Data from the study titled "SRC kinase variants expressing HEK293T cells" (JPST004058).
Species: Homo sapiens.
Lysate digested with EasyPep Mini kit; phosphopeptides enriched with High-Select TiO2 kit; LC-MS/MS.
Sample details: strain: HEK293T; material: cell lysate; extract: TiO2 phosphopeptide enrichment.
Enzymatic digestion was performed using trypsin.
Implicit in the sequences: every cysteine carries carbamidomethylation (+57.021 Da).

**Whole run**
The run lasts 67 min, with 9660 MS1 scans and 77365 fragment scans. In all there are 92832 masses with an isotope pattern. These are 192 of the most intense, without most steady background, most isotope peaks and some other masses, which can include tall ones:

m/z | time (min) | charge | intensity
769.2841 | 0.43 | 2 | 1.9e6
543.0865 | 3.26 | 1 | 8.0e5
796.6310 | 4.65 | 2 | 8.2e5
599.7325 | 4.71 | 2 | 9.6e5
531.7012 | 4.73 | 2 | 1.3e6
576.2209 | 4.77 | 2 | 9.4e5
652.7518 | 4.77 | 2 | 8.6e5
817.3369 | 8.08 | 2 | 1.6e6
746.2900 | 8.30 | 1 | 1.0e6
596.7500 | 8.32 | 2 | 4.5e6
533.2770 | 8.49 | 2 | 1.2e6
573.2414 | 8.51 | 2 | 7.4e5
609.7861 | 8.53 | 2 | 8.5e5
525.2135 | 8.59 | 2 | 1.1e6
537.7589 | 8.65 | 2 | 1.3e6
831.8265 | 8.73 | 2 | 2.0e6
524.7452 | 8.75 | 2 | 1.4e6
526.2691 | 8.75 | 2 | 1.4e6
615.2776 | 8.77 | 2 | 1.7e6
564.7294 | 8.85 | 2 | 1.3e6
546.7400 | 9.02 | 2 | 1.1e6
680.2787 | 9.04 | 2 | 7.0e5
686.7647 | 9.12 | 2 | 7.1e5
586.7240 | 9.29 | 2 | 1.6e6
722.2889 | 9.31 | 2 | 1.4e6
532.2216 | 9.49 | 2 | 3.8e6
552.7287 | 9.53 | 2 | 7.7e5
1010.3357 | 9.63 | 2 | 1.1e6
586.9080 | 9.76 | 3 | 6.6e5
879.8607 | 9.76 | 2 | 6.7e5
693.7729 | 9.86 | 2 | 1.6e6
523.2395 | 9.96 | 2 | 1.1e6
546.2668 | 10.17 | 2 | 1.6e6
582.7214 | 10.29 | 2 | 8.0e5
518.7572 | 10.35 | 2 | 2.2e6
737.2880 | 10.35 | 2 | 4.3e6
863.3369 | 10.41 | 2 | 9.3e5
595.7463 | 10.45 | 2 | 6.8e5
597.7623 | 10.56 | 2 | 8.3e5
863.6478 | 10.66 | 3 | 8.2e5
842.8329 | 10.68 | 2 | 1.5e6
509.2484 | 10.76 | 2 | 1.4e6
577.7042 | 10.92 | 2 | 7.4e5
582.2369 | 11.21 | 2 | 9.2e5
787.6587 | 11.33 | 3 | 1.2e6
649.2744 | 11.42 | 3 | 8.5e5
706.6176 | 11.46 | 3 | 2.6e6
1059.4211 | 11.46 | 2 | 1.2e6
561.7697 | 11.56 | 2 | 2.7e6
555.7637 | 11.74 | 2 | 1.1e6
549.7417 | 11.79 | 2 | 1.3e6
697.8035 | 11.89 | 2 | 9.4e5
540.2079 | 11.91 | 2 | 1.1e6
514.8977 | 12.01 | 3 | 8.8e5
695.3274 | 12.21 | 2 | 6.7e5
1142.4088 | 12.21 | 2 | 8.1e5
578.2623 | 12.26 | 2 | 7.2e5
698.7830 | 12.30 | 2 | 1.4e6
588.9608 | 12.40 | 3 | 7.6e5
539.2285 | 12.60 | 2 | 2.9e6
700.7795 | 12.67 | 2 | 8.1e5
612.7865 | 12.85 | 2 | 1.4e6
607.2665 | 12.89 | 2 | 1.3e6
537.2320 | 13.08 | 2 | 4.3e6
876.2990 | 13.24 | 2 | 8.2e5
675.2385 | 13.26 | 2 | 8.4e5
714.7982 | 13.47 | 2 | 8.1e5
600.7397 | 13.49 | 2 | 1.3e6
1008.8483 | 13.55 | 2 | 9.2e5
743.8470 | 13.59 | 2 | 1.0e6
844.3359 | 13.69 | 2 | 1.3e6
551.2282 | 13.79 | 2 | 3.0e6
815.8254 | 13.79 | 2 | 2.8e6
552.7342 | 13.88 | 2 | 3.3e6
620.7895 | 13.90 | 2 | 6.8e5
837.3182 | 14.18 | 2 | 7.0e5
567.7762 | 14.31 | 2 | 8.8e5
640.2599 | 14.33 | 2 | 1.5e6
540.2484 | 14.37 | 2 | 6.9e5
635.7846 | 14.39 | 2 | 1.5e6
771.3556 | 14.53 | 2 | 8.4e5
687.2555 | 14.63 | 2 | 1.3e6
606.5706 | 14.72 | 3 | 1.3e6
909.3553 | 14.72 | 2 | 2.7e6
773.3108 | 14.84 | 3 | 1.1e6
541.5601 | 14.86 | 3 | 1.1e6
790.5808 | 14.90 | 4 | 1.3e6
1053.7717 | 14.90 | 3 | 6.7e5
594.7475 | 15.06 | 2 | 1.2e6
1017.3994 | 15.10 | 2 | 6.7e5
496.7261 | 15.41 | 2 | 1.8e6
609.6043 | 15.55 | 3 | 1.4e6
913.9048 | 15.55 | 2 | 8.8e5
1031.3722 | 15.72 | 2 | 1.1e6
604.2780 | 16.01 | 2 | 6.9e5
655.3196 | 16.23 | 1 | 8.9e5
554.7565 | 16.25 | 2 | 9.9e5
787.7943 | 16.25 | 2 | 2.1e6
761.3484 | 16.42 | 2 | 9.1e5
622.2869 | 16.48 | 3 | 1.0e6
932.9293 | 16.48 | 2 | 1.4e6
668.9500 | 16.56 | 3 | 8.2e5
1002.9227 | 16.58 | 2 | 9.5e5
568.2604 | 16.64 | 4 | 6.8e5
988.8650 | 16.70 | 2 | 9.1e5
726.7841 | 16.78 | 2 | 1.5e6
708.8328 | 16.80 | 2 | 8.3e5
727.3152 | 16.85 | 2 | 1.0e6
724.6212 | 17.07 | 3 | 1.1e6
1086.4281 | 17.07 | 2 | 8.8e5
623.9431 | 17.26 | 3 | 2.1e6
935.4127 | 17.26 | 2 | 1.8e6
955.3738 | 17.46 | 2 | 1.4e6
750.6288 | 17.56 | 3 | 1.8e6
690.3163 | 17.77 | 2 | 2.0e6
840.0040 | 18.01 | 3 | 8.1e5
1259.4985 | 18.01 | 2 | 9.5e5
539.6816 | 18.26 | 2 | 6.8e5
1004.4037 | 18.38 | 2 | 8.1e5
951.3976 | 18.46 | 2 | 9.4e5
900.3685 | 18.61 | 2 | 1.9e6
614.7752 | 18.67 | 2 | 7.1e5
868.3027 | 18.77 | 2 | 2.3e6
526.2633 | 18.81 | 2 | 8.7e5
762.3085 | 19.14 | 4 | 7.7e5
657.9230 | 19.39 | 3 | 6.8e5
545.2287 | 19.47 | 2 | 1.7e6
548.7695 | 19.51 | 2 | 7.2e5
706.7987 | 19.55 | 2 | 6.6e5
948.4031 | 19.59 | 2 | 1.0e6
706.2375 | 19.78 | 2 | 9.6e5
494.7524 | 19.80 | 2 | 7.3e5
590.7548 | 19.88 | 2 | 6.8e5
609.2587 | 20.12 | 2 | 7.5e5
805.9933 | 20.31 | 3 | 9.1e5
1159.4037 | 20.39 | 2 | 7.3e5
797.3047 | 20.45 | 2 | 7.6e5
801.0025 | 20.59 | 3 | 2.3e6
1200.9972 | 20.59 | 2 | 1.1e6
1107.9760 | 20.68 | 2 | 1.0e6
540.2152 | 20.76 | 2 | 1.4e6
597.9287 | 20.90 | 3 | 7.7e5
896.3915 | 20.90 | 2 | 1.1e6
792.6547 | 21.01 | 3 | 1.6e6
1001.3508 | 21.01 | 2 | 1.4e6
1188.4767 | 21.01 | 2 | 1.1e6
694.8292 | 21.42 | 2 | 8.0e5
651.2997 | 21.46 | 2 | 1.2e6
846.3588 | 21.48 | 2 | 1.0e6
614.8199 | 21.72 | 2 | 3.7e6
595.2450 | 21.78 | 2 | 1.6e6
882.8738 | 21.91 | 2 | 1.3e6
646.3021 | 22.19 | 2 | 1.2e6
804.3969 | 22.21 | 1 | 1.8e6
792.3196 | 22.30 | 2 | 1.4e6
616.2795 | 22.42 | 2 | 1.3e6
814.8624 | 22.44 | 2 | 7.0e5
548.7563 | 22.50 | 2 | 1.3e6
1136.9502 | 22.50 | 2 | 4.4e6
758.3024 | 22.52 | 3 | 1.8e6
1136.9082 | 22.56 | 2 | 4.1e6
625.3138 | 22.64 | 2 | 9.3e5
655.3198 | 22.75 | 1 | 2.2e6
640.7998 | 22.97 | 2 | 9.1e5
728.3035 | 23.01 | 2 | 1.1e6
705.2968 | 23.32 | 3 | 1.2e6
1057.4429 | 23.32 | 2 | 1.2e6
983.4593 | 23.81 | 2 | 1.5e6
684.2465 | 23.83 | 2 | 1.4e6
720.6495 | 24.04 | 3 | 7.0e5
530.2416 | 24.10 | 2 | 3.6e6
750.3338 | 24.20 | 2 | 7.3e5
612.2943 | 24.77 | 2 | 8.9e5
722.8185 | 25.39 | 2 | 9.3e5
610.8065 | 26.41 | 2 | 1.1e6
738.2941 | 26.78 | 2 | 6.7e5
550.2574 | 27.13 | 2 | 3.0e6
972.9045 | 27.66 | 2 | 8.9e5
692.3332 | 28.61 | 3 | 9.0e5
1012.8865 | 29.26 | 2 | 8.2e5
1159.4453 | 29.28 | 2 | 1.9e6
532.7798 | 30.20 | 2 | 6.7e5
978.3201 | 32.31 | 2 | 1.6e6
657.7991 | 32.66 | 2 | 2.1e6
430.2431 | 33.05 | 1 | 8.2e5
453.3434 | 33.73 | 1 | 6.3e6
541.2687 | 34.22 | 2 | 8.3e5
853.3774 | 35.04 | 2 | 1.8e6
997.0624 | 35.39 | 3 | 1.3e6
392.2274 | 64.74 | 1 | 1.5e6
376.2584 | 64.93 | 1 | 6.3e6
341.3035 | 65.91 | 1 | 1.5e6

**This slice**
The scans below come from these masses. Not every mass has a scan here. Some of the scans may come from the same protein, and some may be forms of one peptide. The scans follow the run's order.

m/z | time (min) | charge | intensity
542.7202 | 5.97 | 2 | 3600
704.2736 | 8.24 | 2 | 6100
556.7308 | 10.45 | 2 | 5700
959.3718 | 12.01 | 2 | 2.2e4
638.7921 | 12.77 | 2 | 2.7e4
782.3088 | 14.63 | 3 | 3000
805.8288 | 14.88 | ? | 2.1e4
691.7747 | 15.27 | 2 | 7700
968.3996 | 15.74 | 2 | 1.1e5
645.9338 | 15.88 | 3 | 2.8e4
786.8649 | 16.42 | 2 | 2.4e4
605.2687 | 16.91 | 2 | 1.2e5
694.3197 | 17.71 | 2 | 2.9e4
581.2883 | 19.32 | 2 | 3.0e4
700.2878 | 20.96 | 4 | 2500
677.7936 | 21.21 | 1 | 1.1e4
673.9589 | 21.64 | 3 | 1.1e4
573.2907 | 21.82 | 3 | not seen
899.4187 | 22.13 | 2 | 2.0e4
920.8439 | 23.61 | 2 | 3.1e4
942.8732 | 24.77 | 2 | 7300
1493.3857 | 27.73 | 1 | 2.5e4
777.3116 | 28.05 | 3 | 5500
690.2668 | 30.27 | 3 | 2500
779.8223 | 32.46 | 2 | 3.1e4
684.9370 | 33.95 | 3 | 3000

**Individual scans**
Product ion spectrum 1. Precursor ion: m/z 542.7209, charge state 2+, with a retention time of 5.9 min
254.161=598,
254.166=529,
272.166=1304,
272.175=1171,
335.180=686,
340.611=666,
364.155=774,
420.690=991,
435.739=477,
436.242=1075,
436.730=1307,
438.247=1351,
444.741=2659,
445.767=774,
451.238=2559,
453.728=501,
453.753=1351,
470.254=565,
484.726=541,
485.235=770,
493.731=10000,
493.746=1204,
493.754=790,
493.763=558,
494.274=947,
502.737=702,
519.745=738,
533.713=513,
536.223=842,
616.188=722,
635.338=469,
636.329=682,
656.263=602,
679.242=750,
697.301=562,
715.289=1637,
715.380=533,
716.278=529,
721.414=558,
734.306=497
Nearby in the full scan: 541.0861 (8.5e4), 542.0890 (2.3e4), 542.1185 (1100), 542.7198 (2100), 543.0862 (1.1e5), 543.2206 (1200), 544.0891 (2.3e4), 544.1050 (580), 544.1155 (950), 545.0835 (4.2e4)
Ion assignments:
y2 272.175
y4 536.223
b2 254.161
y4-H3PO4 438.247
b4-H3PO4 451.238
b6-H3PO4 715.289
p-H3PO4^2 493.731
p-H2O^2 533.713
Interpretation: RPQS[Phospho]PS[Phospho]PR, 90%
From: Protein SCAF11 (SCAF11, Q99590)

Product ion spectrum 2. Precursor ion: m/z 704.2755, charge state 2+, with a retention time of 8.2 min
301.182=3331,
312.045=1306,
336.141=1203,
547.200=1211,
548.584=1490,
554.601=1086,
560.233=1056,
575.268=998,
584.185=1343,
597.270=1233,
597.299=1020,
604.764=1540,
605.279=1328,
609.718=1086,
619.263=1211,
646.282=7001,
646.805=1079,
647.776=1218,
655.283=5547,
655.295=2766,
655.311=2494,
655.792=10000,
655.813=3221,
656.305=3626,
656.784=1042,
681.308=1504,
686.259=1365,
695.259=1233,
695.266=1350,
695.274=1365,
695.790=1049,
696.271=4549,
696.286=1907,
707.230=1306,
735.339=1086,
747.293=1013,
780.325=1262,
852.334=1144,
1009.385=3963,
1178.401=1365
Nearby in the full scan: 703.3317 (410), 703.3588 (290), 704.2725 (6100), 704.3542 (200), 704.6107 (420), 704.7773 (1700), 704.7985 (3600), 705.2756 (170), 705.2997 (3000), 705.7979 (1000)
Ion assignments:
y3 301.182
y10 1178.401
b5 575.268
y11-H3PO4^2 604.764
b9-H3PO4 1009.385
p-H3PO4^2 655.283
p-H2O^2 695.274
Interpretation: TKETDS[Phospho]PST[Phospho]PGK, 45%; TKETDS[Phospho]PS[Phospho]TPGK, 25%; TKETDSPS[Phospho]T[Phospho]PGK, 15%; none of these, 15%
Same sequence; the site is what is uncertain.
From: Retinoic acid-induced protein 1 (RAI1, Q7Z5J4)

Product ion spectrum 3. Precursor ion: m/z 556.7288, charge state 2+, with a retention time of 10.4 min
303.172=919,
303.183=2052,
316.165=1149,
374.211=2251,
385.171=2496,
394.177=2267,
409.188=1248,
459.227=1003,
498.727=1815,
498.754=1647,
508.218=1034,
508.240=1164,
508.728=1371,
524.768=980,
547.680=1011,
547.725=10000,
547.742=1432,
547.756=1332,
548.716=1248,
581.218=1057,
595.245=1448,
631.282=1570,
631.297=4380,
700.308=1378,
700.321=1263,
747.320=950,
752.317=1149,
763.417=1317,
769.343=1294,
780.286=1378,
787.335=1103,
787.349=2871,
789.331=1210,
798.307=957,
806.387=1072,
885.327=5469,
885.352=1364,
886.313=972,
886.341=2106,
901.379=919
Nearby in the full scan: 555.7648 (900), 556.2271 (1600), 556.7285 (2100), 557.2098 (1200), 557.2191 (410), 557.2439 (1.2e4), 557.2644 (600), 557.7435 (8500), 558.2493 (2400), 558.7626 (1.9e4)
Ion assignments:
y2 303.183
y3 374.211
y5 631.297
y6 798.307
y7 885.327
y6-H3PO4 700.321
y6-H2O 780.286
y7-H3PO4 787.349
y7-H3PO4^2 394.177
p-H2O^2 547.725
Interpretation: QVSS[Phospho]PCAQR, 90%
From: SANT and BTB domain regulator of class switch recombination (SANBR, Q6NSI8)

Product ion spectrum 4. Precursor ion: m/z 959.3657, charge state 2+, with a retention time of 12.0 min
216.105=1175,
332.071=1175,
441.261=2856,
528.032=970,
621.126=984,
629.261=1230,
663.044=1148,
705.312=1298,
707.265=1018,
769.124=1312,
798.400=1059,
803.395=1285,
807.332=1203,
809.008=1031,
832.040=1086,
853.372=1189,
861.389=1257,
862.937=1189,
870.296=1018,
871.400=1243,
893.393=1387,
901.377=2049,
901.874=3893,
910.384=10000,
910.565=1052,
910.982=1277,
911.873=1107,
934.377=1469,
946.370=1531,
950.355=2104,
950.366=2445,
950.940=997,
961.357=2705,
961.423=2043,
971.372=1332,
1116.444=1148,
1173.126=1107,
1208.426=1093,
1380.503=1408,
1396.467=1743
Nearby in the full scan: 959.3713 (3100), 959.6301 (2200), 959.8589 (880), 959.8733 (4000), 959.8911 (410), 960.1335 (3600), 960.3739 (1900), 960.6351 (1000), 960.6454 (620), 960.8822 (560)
Ion assignments:
b8 971.372
b13 1396.467
b4-H3PO4 441.261
b6-H3PO4 705.312
p-H3PO4^2 910.384
p-H2O^2 950.366
Interpretation: SRKS[Phospho]PS[Phospho]PAGGGSS[Phospho]PYSR, 25%; SRKS[Phospho]PS[Phospho]PAGGGSSPYS[Phospho]R, 10%; SRKS[Phospho]PS[Phospho]PAGGGS[Phospho]SPYSR, 10%; none of these, 55%
Same sequence; the site is what is uncertain.
From: Cyclin-dependent kinase 13 (CDK13, Q14004), if the peptide is right

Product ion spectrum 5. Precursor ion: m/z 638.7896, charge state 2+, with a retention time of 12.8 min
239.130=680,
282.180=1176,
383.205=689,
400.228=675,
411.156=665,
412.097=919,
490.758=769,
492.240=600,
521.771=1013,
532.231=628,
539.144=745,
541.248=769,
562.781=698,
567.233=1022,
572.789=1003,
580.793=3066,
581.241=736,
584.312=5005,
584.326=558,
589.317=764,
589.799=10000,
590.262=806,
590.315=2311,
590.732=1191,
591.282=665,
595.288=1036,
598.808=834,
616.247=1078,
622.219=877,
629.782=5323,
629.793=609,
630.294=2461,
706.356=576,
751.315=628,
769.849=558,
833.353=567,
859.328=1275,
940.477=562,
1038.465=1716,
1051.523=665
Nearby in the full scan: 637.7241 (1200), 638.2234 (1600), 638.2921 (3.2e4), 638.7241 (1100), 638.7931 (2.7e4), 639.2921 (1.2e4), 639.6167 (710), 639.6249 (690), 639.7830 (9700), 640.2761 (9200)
Ion assignments:
y4 400.228
y6 584.312
y7 751.315
y10 1038.465
y4-NH3 383.205
y8-NH3 833.353
y10-H3PO4 940.477
b6-H3PO4 595.288
b8-H2O 859.328
p-H3PO4^2 589.799
p-H2O^2 629.782
Interpretation: HTTSVS[Phospho]PSPAGR, 85%; none of these, 15%
From: Dedicator of cytokinesis protein 4 (DOCK4, Q8N1I0)

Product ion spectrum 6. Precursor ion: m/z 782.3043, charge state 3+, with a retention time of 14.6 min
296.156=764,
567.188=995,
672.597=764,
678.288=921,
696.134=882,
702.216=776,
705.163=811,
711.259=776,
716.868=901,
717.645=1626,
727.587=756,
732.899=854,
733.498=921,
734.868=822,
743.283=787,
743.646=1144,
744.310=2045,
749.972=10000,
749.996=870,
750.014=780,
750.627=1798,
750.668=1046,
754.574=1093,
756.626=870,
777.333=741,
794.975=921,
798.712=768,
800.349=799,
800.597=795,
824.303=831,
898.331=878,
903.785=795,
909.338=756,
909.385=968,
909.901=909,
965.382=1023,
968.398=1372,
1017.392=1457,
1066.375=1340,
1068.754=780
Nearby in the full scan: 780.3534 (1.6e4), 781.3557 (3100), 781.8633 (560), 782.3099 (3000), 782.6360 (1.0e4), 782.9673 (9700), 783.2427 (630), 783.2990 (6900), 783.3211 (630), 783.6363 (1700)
Ion assignments:
b7 800.349
Interpretation: EREAANEAGDS[Phospho]SQDEAEDDVK, 30%; EREAANEAGDSS[Phospho]QDEAEDDVK, 25%; none of these, 45%
Same sequence; the site is what is uncertain.
From: DNA-directed RNA polymerase III subunit RPC5 (POLR3E, Q9NVU0), if the peptide is right

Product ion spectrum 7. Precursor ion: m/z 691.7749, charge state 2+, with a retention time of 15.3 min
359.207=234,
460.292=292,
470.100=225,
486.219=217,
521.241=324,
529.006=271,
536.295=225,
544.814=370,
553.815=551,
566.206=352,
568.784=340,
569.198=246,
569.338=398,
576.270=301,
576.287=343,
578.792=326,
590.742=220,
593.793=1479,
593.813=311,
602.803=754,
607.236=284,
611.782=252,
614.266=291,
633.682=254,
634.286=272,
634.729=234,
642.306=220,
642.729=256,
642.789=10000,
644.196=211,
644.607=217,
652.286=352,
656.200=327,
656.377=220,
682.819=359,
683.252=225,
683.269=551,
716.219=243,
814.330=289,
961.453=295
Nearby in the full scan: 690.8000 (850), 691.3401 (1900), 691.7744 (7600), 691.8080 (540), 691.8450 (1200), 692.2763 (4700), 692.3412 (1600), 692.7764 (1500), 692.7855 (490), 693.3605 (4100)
Ion assignments:
y3 359.207
y5 569.338
y8-H3PO4 961.453
b5-H3PO4 716.219
p-H3PO4^2 642.789
p-NH3^2 683.252
Interpretation: S[Phospho]RS[Phospho]RS[Phospho]PLSPR, 40%; none of these, 60%
From: Non-structural maintenance of chromosomes element 4 homolog A (NSMCE4A, Q9NXX6), if the peptide is right

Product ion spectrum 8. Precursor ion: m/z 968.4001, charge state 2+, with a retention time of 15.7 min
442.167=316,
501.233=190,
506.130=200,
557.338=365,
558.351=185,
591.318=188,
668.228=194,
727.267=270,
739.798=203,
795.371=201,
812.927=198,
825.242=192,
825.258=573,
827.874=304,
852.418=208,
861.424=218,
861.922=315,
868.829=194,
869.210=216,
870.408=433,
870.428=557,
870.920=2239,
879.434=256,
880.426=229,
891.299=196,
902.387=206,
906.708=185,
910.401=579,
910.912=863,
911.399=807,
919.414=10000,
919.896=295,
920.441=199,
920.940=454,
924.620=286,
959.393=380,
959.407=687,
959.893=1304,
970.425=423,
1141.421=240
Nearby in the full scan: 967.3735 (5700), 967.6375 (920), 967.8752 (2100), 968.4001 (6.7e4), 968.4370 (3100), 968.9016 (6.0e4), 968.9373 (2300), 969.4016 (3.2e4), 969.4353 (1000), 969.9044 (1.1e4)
Ion assignments: nothing assigned
Interpretation: no confident match

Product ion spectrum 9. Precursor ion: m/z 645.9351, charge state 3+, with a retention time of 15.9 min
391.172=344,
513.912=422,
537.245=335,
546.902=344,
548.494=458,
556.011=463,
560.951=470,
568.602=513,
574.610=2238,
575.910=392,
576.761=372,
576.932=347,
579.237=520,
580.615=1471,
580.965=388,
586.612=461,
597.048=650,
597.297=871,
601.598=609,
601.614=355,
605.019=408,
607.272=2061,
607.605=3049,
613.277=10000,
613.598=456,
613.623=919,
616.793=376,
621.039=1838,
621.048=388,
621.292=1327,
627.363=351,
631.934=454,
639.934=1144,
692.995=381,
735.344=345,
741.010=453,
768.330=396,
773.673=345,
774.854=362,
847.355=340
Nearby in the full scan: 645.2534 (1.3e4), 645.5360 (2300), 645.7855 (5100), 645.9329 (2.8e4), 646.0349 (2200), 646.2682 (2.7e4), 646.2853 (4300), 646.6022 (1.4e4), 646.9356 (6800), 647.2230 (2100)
Ion assignments: nothing assigned
Interpretation: no confident match

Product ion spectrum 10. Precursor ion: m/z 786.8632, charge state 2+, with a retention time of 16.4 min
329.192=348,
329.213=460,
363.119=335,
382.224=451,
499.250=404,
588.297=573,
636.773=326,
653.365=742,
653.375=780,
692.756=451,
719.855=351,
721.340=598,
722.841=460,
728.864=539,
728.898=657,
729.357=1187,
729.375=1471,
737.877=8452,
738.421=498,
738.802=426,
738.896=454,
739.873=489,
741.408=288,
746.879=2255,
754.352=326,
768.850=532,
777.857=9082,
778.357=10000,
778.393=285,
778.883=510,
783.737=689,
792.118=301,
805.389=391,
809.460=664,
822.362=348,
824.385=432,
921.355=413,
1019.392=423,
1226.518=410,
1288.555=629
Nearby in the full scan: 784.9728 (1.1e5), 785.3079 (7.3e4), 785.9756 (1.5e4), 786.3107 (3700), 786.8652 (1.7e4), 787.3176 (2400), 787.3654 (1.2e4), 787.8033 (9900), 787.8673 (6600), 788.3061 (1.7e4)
Ion assignments:
y3 329.192
y6 653.375
b8-H3PO4 822.362
b11-H2O 1226.518
p-H3PO4^2 737.877
p-H2O^2 777.857
p-NH3^2 778.357
Interpretation: ERPSGPES[Phospho]PVQGPR, 50%; ERPS[Phospho]GPESPVQGPR, 5%; none of these, 45%
Same sequence; the site is what is uncertain.
From: Histone-lysine N-methyltransferase 2B (KMT2B, Q9UMN6), if the peptide is right

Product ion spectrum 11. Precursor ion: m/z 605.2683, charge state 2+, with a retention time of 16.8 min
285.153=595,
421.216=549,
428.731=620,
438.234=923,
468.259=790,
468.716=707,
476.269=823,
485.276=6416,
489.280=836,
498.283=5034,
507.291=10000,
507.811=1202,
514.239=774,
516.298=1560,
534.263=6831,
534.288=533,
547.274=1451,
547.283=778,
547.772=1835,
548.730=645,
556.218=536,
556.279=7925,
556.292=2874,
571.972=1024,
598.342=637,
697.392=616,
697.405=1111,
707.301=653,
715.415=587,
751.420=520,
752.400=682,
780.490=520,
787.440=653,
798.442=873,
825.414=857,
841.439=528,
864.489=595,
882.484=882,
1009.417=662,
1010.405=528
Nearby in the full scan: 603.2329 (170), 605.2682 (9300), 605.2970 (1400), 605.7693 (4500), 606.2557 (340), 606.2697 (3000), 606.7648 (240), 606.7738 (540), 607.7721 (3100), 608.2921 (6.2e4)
Ion assignments:
y8 1009.417
y9^2 548.730
b7 715.415
b7-H2O 697.405
b8-H3PO4 798.442
p-H3PO4^2 556.279
Interpretation: LSSLRAST[Phospho]S[Phospho]K, 40%; LSS[Phospho]LRASTS[Phospho]K, 20%; LSSLRAS[Phospho]TS[Phospho]K, 15%; LS[Phospho]SLRASTS[Phospho]K, 10%; none of these, 15%
Same sequence; the site is what is uncertain.
From: Small ribosomal subunit protein eS6 (RPS6, P62753)

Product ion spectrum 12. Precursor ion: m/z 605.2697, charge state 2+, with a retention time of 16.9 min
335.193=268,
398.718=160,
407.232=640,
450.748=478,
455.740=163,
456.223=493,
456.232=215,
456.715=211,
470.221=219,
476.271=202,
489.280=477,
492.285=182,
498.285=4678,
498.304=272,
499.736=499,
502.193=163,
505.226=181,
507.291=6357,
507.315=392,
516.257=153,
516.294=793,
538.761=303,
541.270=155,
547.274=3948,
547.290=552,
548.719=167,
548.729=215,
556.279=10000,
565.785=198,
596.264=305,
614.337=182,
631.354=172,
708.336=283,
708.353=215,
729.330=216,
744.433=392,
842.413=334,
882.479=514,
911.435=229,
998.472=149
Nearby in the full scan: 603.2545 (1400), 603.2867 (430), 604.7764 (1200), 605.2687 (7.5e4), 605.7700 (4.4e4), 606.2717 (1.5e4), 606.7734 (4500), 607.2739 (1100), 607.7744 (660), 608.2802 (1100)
Ion assignments:
y3 335.193
y4 502.193
y6 729.330
y7 842.413
y9^2 548.729
b6 708.336
y6-H3PO4 631.354
y7-H3PO4 744.433
y8-H3PO4 911.435
y8-H3PO4^2 456.223
y9-H3PO4 998.472
y9-H3PO4^2 499.736
p-H3PO4^2 556.279
p-H2O^2 596.264
Interpretation: LSS[Phospho]LRAS[Phospho]TSK, 70%; LSS[Phospho]LRASTS[Phospho]K, 15%; LS[Phospho]SLRAS[Phospho]TSK, 5%
Same sequence; the site is what is uncertain.
From: Small ribosomal subunit protein eS6 (RPS6, P62753)

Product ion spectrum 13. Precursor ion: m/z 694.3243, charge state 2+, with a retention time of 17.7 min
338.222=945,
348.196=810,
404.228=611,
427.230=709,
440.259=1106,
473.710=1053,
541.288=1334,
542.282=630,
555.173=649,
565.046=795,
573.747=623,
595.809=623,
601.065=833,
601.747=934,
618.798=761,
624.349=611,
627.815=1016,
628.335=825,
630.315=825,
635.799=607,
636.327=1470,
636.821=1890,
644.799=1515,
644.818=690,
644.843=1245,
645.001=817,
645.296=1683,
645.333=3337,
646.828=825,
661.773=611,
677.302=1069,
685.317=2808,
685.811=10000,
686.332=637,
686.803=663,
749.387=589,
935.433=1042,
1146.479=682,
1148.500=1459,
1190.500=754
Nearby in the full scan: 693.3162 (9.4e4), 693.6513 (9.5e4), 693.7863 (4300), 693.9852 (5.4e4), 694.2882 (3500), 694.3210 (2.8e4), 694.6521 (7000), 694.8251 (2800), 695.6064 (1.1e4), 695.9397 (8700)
Ion assignments:
y10 1146.479
y10^2 573.747
b5 541.288
b7 749.387
y4-H3PO4 427.230
y9-H3PO4 935.433
p-H3PO4^2 645.333
p-H2O^2 685.317
p-NH3^2 685.811
Interpretation: QLLADHANS[Phospho]PNK, 60%; none of these, 40%
From: Trifunctional enzyme subunit alpha, mitochondrial (HADHA, P40939), if the peptide is right

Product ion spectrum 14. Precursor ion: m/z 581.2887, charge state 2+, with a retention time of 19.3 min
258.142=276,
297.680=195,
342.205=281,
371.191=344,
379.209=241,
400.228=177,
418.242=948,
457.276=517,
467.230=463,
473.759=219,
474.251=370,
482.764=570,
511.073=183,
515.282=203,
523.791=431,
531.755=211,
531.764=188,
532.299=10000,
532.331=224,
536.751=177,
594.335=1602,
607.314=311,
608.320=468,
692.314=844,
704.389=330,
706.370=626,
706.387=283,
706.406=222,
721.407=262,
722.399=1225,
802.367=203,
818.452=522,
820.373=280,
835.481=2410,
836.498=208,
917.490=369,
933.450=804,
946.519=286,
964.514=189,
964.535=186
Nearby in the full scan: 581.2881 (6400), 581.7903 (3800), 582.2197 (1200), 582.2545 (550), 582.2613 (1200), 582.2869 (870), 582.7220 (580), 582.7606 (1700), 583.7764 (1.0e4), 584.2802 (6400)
Ion assignments:
y5 692.314
y6 820.373
y7 933.450
y7^2 467.230
y8^2 531.755
b3 342.205
b5 607.314
y2-NH3 258.142
y4-H3PO4 457.276
y5-H3PO4 594.335
y6-H3PO4 722.399
y6-H2O 802.367
y7-H3PO4 835.481
y7-H3PO4^2 418.242
y8-H3PO4 964.514
y8-H3PO4^2 482.764
b8-H3PO4 917.490
p-H3PO4^2 532.299
ELQ internal 371.191
LQH internal 379.209
Interpretation: VELQHIS[Phospho]QK, 99%
From: Protein DBF4 homolog A (DBF4, Q9UBU7)

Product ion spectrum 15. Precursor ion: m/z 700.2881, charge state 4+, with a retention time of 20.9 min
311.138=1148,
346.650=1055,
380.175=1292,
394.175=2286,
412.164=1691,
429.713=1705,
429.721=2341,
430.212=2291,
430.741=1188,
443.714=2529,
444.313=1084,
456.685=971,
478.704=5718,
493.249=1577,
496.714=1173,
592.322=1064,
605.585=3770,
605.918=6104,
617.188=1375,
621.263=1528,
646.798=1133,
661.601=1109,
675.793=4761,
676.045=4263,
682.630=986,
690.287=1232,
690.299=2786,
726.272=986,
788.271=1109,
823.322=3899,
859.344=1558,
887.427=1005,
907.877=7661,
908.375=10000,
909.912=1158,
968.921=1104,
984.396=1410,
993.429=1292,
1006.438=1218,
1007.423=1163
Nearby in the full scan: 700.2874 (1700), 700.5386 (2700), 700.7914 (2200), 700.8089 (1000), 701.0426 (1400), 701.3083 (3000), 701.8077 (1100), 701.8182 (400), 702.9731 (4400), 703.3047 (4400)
Ion assignments:
y8^2 496.714
y14^2 859.344
y15^2 907.877
y15^3 605.585
b5 621.263
b5^2 311.138
b6 788.271
b8 984.396
b6-H3PO4 690.299
b7-H3PO4^2 394.175
b8-H3PO4^2 443.714
p-H3PO4^4 675.793
y15^3 13C 605.918
p-H3PO4^4 13C 676.045
y15^2 13C 908.375
Interpretation: VTRS[Phospho]PS[Phospho]PVPQEEHSDPEMTEEEK, 70%; VT[Phospho]RSPS[Phospho]PVPQEEHSDPEMTEEEK, 10%; VT[Phospho]RS[Phospho]PSPVPQEEHSDPEMTEEEK, 10%
Same sequence; the site is what is uncertain.
From: Arginine/serine-rich protein PNISR (PNISR, Q8TF01)

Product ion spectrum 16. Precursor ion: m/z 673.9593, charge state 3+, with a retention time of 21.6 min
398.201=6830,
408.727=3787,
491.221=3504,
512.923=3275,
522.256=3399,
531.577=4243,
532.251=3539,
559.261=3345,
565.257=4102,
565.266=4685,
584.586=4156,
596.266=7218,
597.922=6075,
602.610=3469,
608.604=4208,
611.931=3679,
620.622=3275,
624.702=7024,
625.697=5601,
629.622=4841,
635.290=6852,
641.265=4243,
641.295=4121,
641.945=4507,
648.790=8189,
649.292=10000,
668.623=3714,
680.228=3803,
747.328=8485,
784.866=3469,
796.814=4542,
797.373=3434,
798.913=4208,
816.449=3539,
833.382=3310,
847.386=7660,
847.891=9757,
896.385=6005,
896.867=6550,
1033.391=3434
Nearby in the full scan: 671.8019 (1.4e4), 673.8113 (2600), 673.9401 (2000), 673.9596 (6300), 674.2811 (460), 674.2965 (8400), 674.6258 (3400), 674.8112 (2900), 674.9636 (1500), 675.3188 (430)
Ion assignments:
y7 816.449
y7^2 408.727
y11^2 648.790
y15^2 896.385
y15^3 597.922
y13-H3PO4^2 747.328
y15-H3PO4^2 847.386
p-H3PO4^3 641.295
y11^2 13C 649.292
y15-H3PO4^2 13C 847.891
Interpretation: VETVS[Phospho]QPSES[Phospho]PKDTIDK, 65%; VETVS[Phospho]QPS[Phospho]ESPKDTIDK, 20%; none of these, 15%
Same sequence; the site is what is uncertain.
From: Protein SCAF11 (SCAF11, Q99590)

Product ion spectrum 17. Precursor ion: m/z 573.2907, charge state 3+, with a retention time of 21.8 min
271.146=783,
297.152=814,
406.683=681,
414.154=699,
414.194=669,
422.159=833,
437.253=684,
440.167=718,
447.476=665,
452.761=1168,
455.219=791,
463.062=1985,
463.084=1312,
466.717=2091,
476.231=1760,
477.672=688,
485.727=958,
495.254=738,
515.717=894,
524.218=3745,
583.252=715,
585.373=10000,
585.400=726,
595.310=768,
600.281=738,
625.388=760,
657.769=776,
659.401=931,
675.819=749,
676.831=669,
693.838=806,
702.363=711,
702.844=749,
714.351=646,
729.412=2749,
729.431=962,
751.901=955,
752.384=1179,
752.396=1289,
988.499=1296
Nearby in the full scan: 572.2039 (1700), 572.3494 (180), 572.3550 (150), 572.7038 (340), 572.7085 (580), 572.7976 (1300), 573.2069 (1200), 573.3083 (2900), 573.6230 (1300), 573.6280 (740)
Ion assignments:
y6 729.412
y9 988.499
y13^2 702.363
y14^2 751.901
y13-NH3^2 693.838
b3-H2O 297.152
y14^2 13C 752.396
Interpretation: NTVSQSISGDPEIDKK, 90%
From: Eukaryotic translation initiation factor 2A (EIF2A, Q9BY44)

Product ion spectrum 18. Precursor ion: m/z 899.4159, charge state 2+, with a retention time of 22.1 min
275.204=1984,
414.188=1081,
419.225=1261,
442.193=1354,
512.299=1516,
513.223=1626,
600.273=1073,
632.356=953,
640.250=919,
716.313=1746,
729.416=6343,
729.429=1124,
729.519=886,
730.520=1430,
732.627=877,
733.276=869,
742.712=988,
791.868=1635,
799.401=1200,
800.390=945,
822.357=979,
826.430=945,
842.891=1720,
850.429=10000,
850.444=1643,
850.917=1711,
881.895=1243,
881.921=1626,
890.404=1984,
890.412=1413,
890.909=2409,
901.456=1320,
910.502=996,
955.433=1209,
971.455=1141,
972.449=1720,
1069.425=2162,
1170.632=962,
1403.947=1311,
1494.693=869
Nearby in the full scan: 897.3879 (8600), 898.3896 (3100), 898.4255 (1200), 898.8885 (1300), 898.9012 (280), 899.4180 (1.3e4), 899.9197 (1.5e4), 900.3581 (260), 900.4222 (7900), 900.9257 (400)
Ion assignments:
y2 275.204
y5 632.356
y6 729.416
y8 901.456
y14^2 791.868
b10 1069.425
y7-H2O 826.430
b5-NH3 513.223
b6-NH3 600.273
b8-H3PO4 799.401
b10-H3PO4 971.455
p-H3PO4^2 850.429
p-H2O^2 890.412
p-NH3^2 890.909
Interpretation: NTVSQSIS[Phospho]GDPEIDKK, 45%; NTVSQS[Phospho]ISGDPEIDKK, 25%; NTVS[Phospho]QSISGDPEIDKK, 10%
Same sequence; the site is what is uncertain.
From: Eukaryotic translation initiation factor 2A (EIF2A, Q9BY44)

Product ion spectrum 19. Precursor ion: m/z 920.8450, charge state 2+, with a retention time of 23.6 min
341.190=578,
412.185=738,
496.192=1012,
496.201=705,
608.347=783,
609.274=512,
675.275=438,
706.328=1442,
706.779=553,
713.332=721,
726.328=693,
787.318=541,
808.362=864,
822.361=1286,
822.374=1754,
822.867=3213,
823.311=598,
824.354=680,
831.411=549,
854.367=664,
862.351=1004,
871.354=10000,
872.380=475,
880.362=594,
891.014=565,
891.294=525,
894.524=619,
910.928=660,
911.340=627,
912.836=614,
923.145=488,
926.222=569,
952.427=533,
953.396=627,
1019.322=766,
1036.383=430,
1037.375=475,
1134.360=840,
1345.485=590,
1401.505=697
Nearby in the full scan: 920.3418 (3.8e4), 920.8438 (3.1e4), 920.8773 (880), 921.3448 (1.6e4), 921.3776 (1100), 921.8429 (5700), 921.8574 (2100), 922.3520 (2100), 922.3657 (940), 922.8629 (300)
Ion assignments: nothing assigned
Interpretation: no peptide assigned

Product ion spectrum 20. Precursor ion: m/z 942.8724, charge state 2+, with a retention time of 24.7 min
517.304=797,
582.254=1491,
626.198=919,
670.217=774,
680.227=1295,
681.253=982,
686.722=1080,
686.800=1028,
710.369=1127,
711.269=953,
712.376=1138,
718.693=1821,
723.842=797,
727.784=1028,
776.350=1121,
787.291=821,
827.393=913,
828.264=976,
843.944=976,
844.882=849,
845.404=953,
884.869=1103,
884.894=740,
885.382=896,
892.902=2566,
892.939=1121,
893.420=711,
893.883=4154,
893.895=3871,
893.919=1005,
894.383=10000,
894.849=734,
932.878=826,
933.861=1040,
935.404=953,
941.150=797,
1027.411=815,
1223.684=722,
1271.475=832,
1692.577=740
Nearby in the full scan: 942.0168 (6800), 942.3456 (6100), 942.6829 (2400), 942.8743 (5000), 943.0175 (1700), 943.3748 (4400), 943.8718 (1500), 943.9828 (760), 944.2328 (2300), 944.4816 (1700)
Ion assignments:
y3 517.304
b7 680.227
b7-H3PO4 582.254
b15-H2O 1692.577
p-H3PO4^2 893.883
p-H2O^2 933.861
Interpretation: GGDVSPS[Phospho]PYSSSS[Phospho]WRR, 15%; GGDVSPS[Phospho]PYSSS[Phospho]SWRR, 10%; GGDVSPS[Phospho]PYSS[Phospho]SSWRR, 10%; GGDVSPS[Phospho]PY[Phospho]SSSSWRR, 10%; none of these, 55%
Same sequence; the site is what is uncertain.
From: Cyclin-dependent kinase 13 (CDK13, Q14004), if the peptide is right

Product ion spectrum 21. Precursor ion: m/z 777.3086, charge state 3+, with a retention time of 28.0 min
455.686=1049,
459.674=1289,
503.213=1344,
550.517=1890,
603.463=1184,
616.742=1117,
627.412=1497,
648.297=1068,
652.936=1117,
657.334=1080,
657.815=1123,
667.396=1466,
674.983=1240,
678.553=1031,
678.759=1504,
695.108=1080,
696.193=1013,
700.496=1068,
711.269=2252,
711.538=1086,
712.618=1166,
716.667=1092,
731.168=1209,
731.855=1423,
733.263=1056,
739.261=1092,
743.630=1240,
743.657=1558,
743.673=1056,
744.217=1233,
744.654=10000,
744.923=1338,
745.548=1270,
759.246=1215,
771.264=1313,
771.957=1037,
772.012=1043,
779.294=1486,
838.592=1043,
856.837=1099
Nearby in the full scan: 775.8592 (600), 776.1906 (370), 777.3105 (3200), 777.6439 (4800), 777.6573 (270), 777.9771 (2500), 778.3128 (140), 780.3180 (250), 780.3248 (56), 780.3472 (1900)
Ion assignments:
y9^2 503.213
y18^3 743.630
p-H3PO4^3 744.654
Interpretation: TPEQYYQTFS[Phospho]PSSSHS[Phospho]PAR, 20%; T[Phospho]PEQYYQTFSPSSSHS[Phospho]PAR, 5%; none of these, 75%
Same sequence; the site is what is uncertain.
From: Retinoic acid-induced protein 1 (RAI1, Q7Z5J4), if the peptide is right

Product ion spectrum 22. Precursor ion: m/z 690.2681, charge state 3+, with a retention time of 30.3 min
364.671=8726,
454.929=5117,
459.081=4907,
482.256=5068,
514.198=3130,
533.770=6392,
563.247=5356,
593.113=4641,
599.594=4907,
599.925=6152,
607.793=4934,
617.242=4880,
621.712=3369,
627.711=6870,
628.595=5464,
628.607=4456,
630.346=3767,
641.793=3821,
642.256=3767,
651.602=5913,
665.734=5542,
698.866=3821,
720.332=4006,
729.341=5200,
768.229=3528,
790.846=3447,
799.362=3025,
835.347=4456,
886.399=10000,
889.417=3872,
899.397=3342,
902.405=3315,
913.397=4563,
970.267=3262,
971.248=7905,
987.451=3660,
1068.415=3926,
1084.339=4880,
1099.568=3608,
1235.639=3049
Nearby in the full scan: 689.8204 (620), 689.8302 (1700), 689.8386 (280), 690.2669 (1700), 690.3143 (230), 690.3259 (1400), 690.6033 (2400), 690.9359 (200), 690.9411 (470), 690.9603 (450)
Ion assignments:
y6^2 364.671
y7 799.362
y8 886.399
y14^2 790.846
b8 971.248
b9 1084.339
y17-H3PO4^2 902.405
Interpretation: S[Phospho]SSM[Oxidation]SS[Phospho]IDLVSASDDVHR, 35%; S[Phospho]SSM[Oxidation]S[Phospho]SIDLVSASDDVHR, 25%; SS[Phospho]SM[Oxidation]SS[Phospho]IDLVSASDDVHR, 10%; SSS[Phospho]M[Oxidation]SS[Phospho]IDLVSASDDVHR, 5%; none of these, 25%
Same sequence; the site is what is uncertain.
From: Ceramide transfer protein (CERT1, Q9Y5P4), if the peptide is right

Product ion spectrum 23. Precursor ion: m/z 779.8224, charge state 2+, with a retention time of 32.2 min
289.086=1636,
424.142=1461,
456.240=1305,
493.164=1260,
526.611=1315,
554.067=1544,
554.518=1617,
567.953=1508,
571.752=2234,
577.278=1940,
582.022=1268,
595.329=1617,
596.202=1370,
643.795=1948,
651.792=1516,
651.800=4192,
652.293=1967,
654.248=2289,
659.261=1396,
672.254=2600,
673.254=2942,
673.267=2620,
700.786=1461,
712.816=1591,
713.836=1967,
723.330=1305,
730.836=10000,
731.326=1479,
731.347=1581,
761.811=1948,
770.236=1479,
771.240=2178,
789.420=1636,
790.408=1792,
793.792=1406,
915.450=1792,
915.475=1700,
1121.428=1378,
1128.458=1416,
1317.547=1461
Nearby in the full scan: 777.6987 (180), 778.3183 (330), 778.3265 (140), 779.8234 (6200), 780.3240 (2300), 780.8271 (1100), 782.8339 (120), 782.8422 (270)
Ion assignments:
y6 789.420
y12^2 700.786
b8 770.236
y8-H3PO4 915.450
y12-H3PO4^2 651.800
b8-H3PO4 672.254
p-H3PO4^2 730.836
Interpretation: ASSGDQGS[Phospho]PPCFLR, 60%; none of these, 40%
From: Obscurin-like protein 1 (OBSL1, O75147), if the peptide is right

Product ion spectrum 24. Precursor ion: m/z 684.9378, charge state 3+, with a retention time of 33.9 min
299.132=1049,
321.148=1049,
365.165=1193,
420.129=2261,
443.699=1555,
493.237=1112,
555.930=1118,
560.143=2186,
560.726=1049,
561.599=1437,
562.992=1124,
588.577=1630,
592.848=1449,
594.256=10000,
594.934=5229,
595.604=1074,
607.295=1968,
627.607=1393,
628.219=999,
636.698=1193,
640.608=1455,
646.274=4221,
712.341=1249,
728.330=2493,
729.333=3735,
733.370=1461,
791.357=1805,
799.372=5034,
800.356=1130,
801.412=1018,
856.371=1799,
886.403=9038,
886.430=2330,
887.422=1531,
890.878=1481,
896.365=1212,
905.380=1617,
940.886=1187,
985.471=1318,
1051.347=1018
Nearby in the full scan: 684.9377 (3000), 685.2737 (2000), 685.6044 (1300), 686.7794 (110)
Ion assignments:
y5^2 321.148
y6 728.330
y7 799.372
y8 886.403
y8^2 443.699
y9 985.471
y9^2 493.237
y11^2 607.295
y15^2 856.371
b5 560.143
y16-H3PO4^2 890.878
Interpretation: SSS[Phospho]MSS[Phospho]IDLVSASDDVHR, 35%; SSS[Phospho]MS[Phospho]SIDLVSASDDVHR, 25%; SSSMS[Phospho]S[Phospho]IDLVSASDDVHR, 15%; S[Phospho]SSMSS[Phospho]IDLVSASDDVHR, 5%; none of these, 20%
Same sequence; the site is what is uncertain.
From: Ceramide transfer protein (CERT1, Q9Y5P4), if the peptide is right

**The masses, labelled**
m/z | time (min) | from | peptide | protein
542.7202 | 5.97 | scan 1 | RPQS[Phospho]PS[Phospho]PR | SCAF11
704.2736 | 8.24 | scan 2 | TKETDS[Phospho]PST[Phospho]PGK (site uncertain) | RAI1
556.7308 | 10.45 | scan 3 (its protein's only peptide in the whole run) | QVSS[Phospho]PCAQR | SANBR (rests on one peptide)
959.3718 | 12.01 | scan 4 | SRKS[Phospho]PS[Phospho]PAGGGSS[Phospho]PYSR (only a guess) | CDK13, if the peptide is right
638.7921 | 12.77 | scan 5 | HTTSVS[Phospho]PSPAGR | DOCK4
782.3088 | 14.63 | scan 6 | EREAANEAGDS[Phospho]SQDEAEDDVK (only a guess) | POLR3E, if the peptide is right
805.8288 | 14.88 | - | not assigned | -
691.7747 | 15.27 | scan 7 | S[Phospho]RS[Phospho]RS[Phospho]PLSPR (only a guess) | NSMCE4A, if the peptide is right
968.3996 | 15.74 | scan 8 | not assigned | -
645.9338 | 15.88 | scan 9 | not assigned | -
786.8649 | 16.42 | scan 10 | ERPSGPES[Phospho]PVQGPR (uncertain) | KMT2B, if the peptide is right
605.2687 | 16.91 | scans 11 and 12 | LSS[Phospho]LRAS[Phospho]TSK (site uncertain) | RPS6
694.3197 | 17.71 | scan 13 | QLLADHANS[Phospho]PNK (uncertain) | HADHA, if the peptide is right
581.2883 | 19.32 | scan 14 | VELQHIS[Phospho]QK | DBF4
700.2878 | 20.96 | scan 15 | VTRS[Phospho]PS[Phospho]PVPQEEHSDPEMTEEEK (site uncertain) | PNISR
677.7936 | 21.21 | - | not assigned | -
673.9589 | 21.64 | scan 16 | VETVS[Phospho]QPSES[Phospho]PKDTIDK (site uncertain) | SCAF11
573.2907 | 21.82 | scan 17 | NTVSQSISGDPEIDKK | EIF2A
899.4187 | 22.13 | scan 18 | NTVSQSIS[Phospho]GDPEIDKK (site uncertain) | EIF2A
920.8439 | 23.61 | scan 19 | not assigned | -
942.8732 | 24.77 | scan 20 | GGDVSPS[Phospho]PYSSSS[Phospho]WRR (only a guess) | CDK13, if the peptide is right
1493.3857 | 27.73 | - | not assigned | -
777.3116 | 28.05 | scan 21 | TPEQYYQTFS[Phospho]PSSSHS[Phospho]PAR (only a guess) | RAI1, if the peptide is right
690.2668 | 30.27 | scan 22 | S[Phospho]SSM[Oxidation]SS[Phospho]IDLVSASDDVHR (only a guess) | CERT1, if the peptide is right
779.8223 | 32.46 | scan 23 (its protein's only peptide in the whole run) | ASSGDQGS[Phospho]PPCFLR (uncertain) | OBSL1, if the peptide is right (rests on one peptide)
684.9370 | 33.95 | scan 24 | SSS[Phospho]MSS[Phospho]IDLVSASDDVHR (only a guess) | CERT1, if the peptide is right

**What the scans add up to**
- Scans 1 and 16: 2 peptides of Protein SCAF11 (SCAF11, Q99590). These scans cover residues 767-783 and 813-820 of its 1463 residues.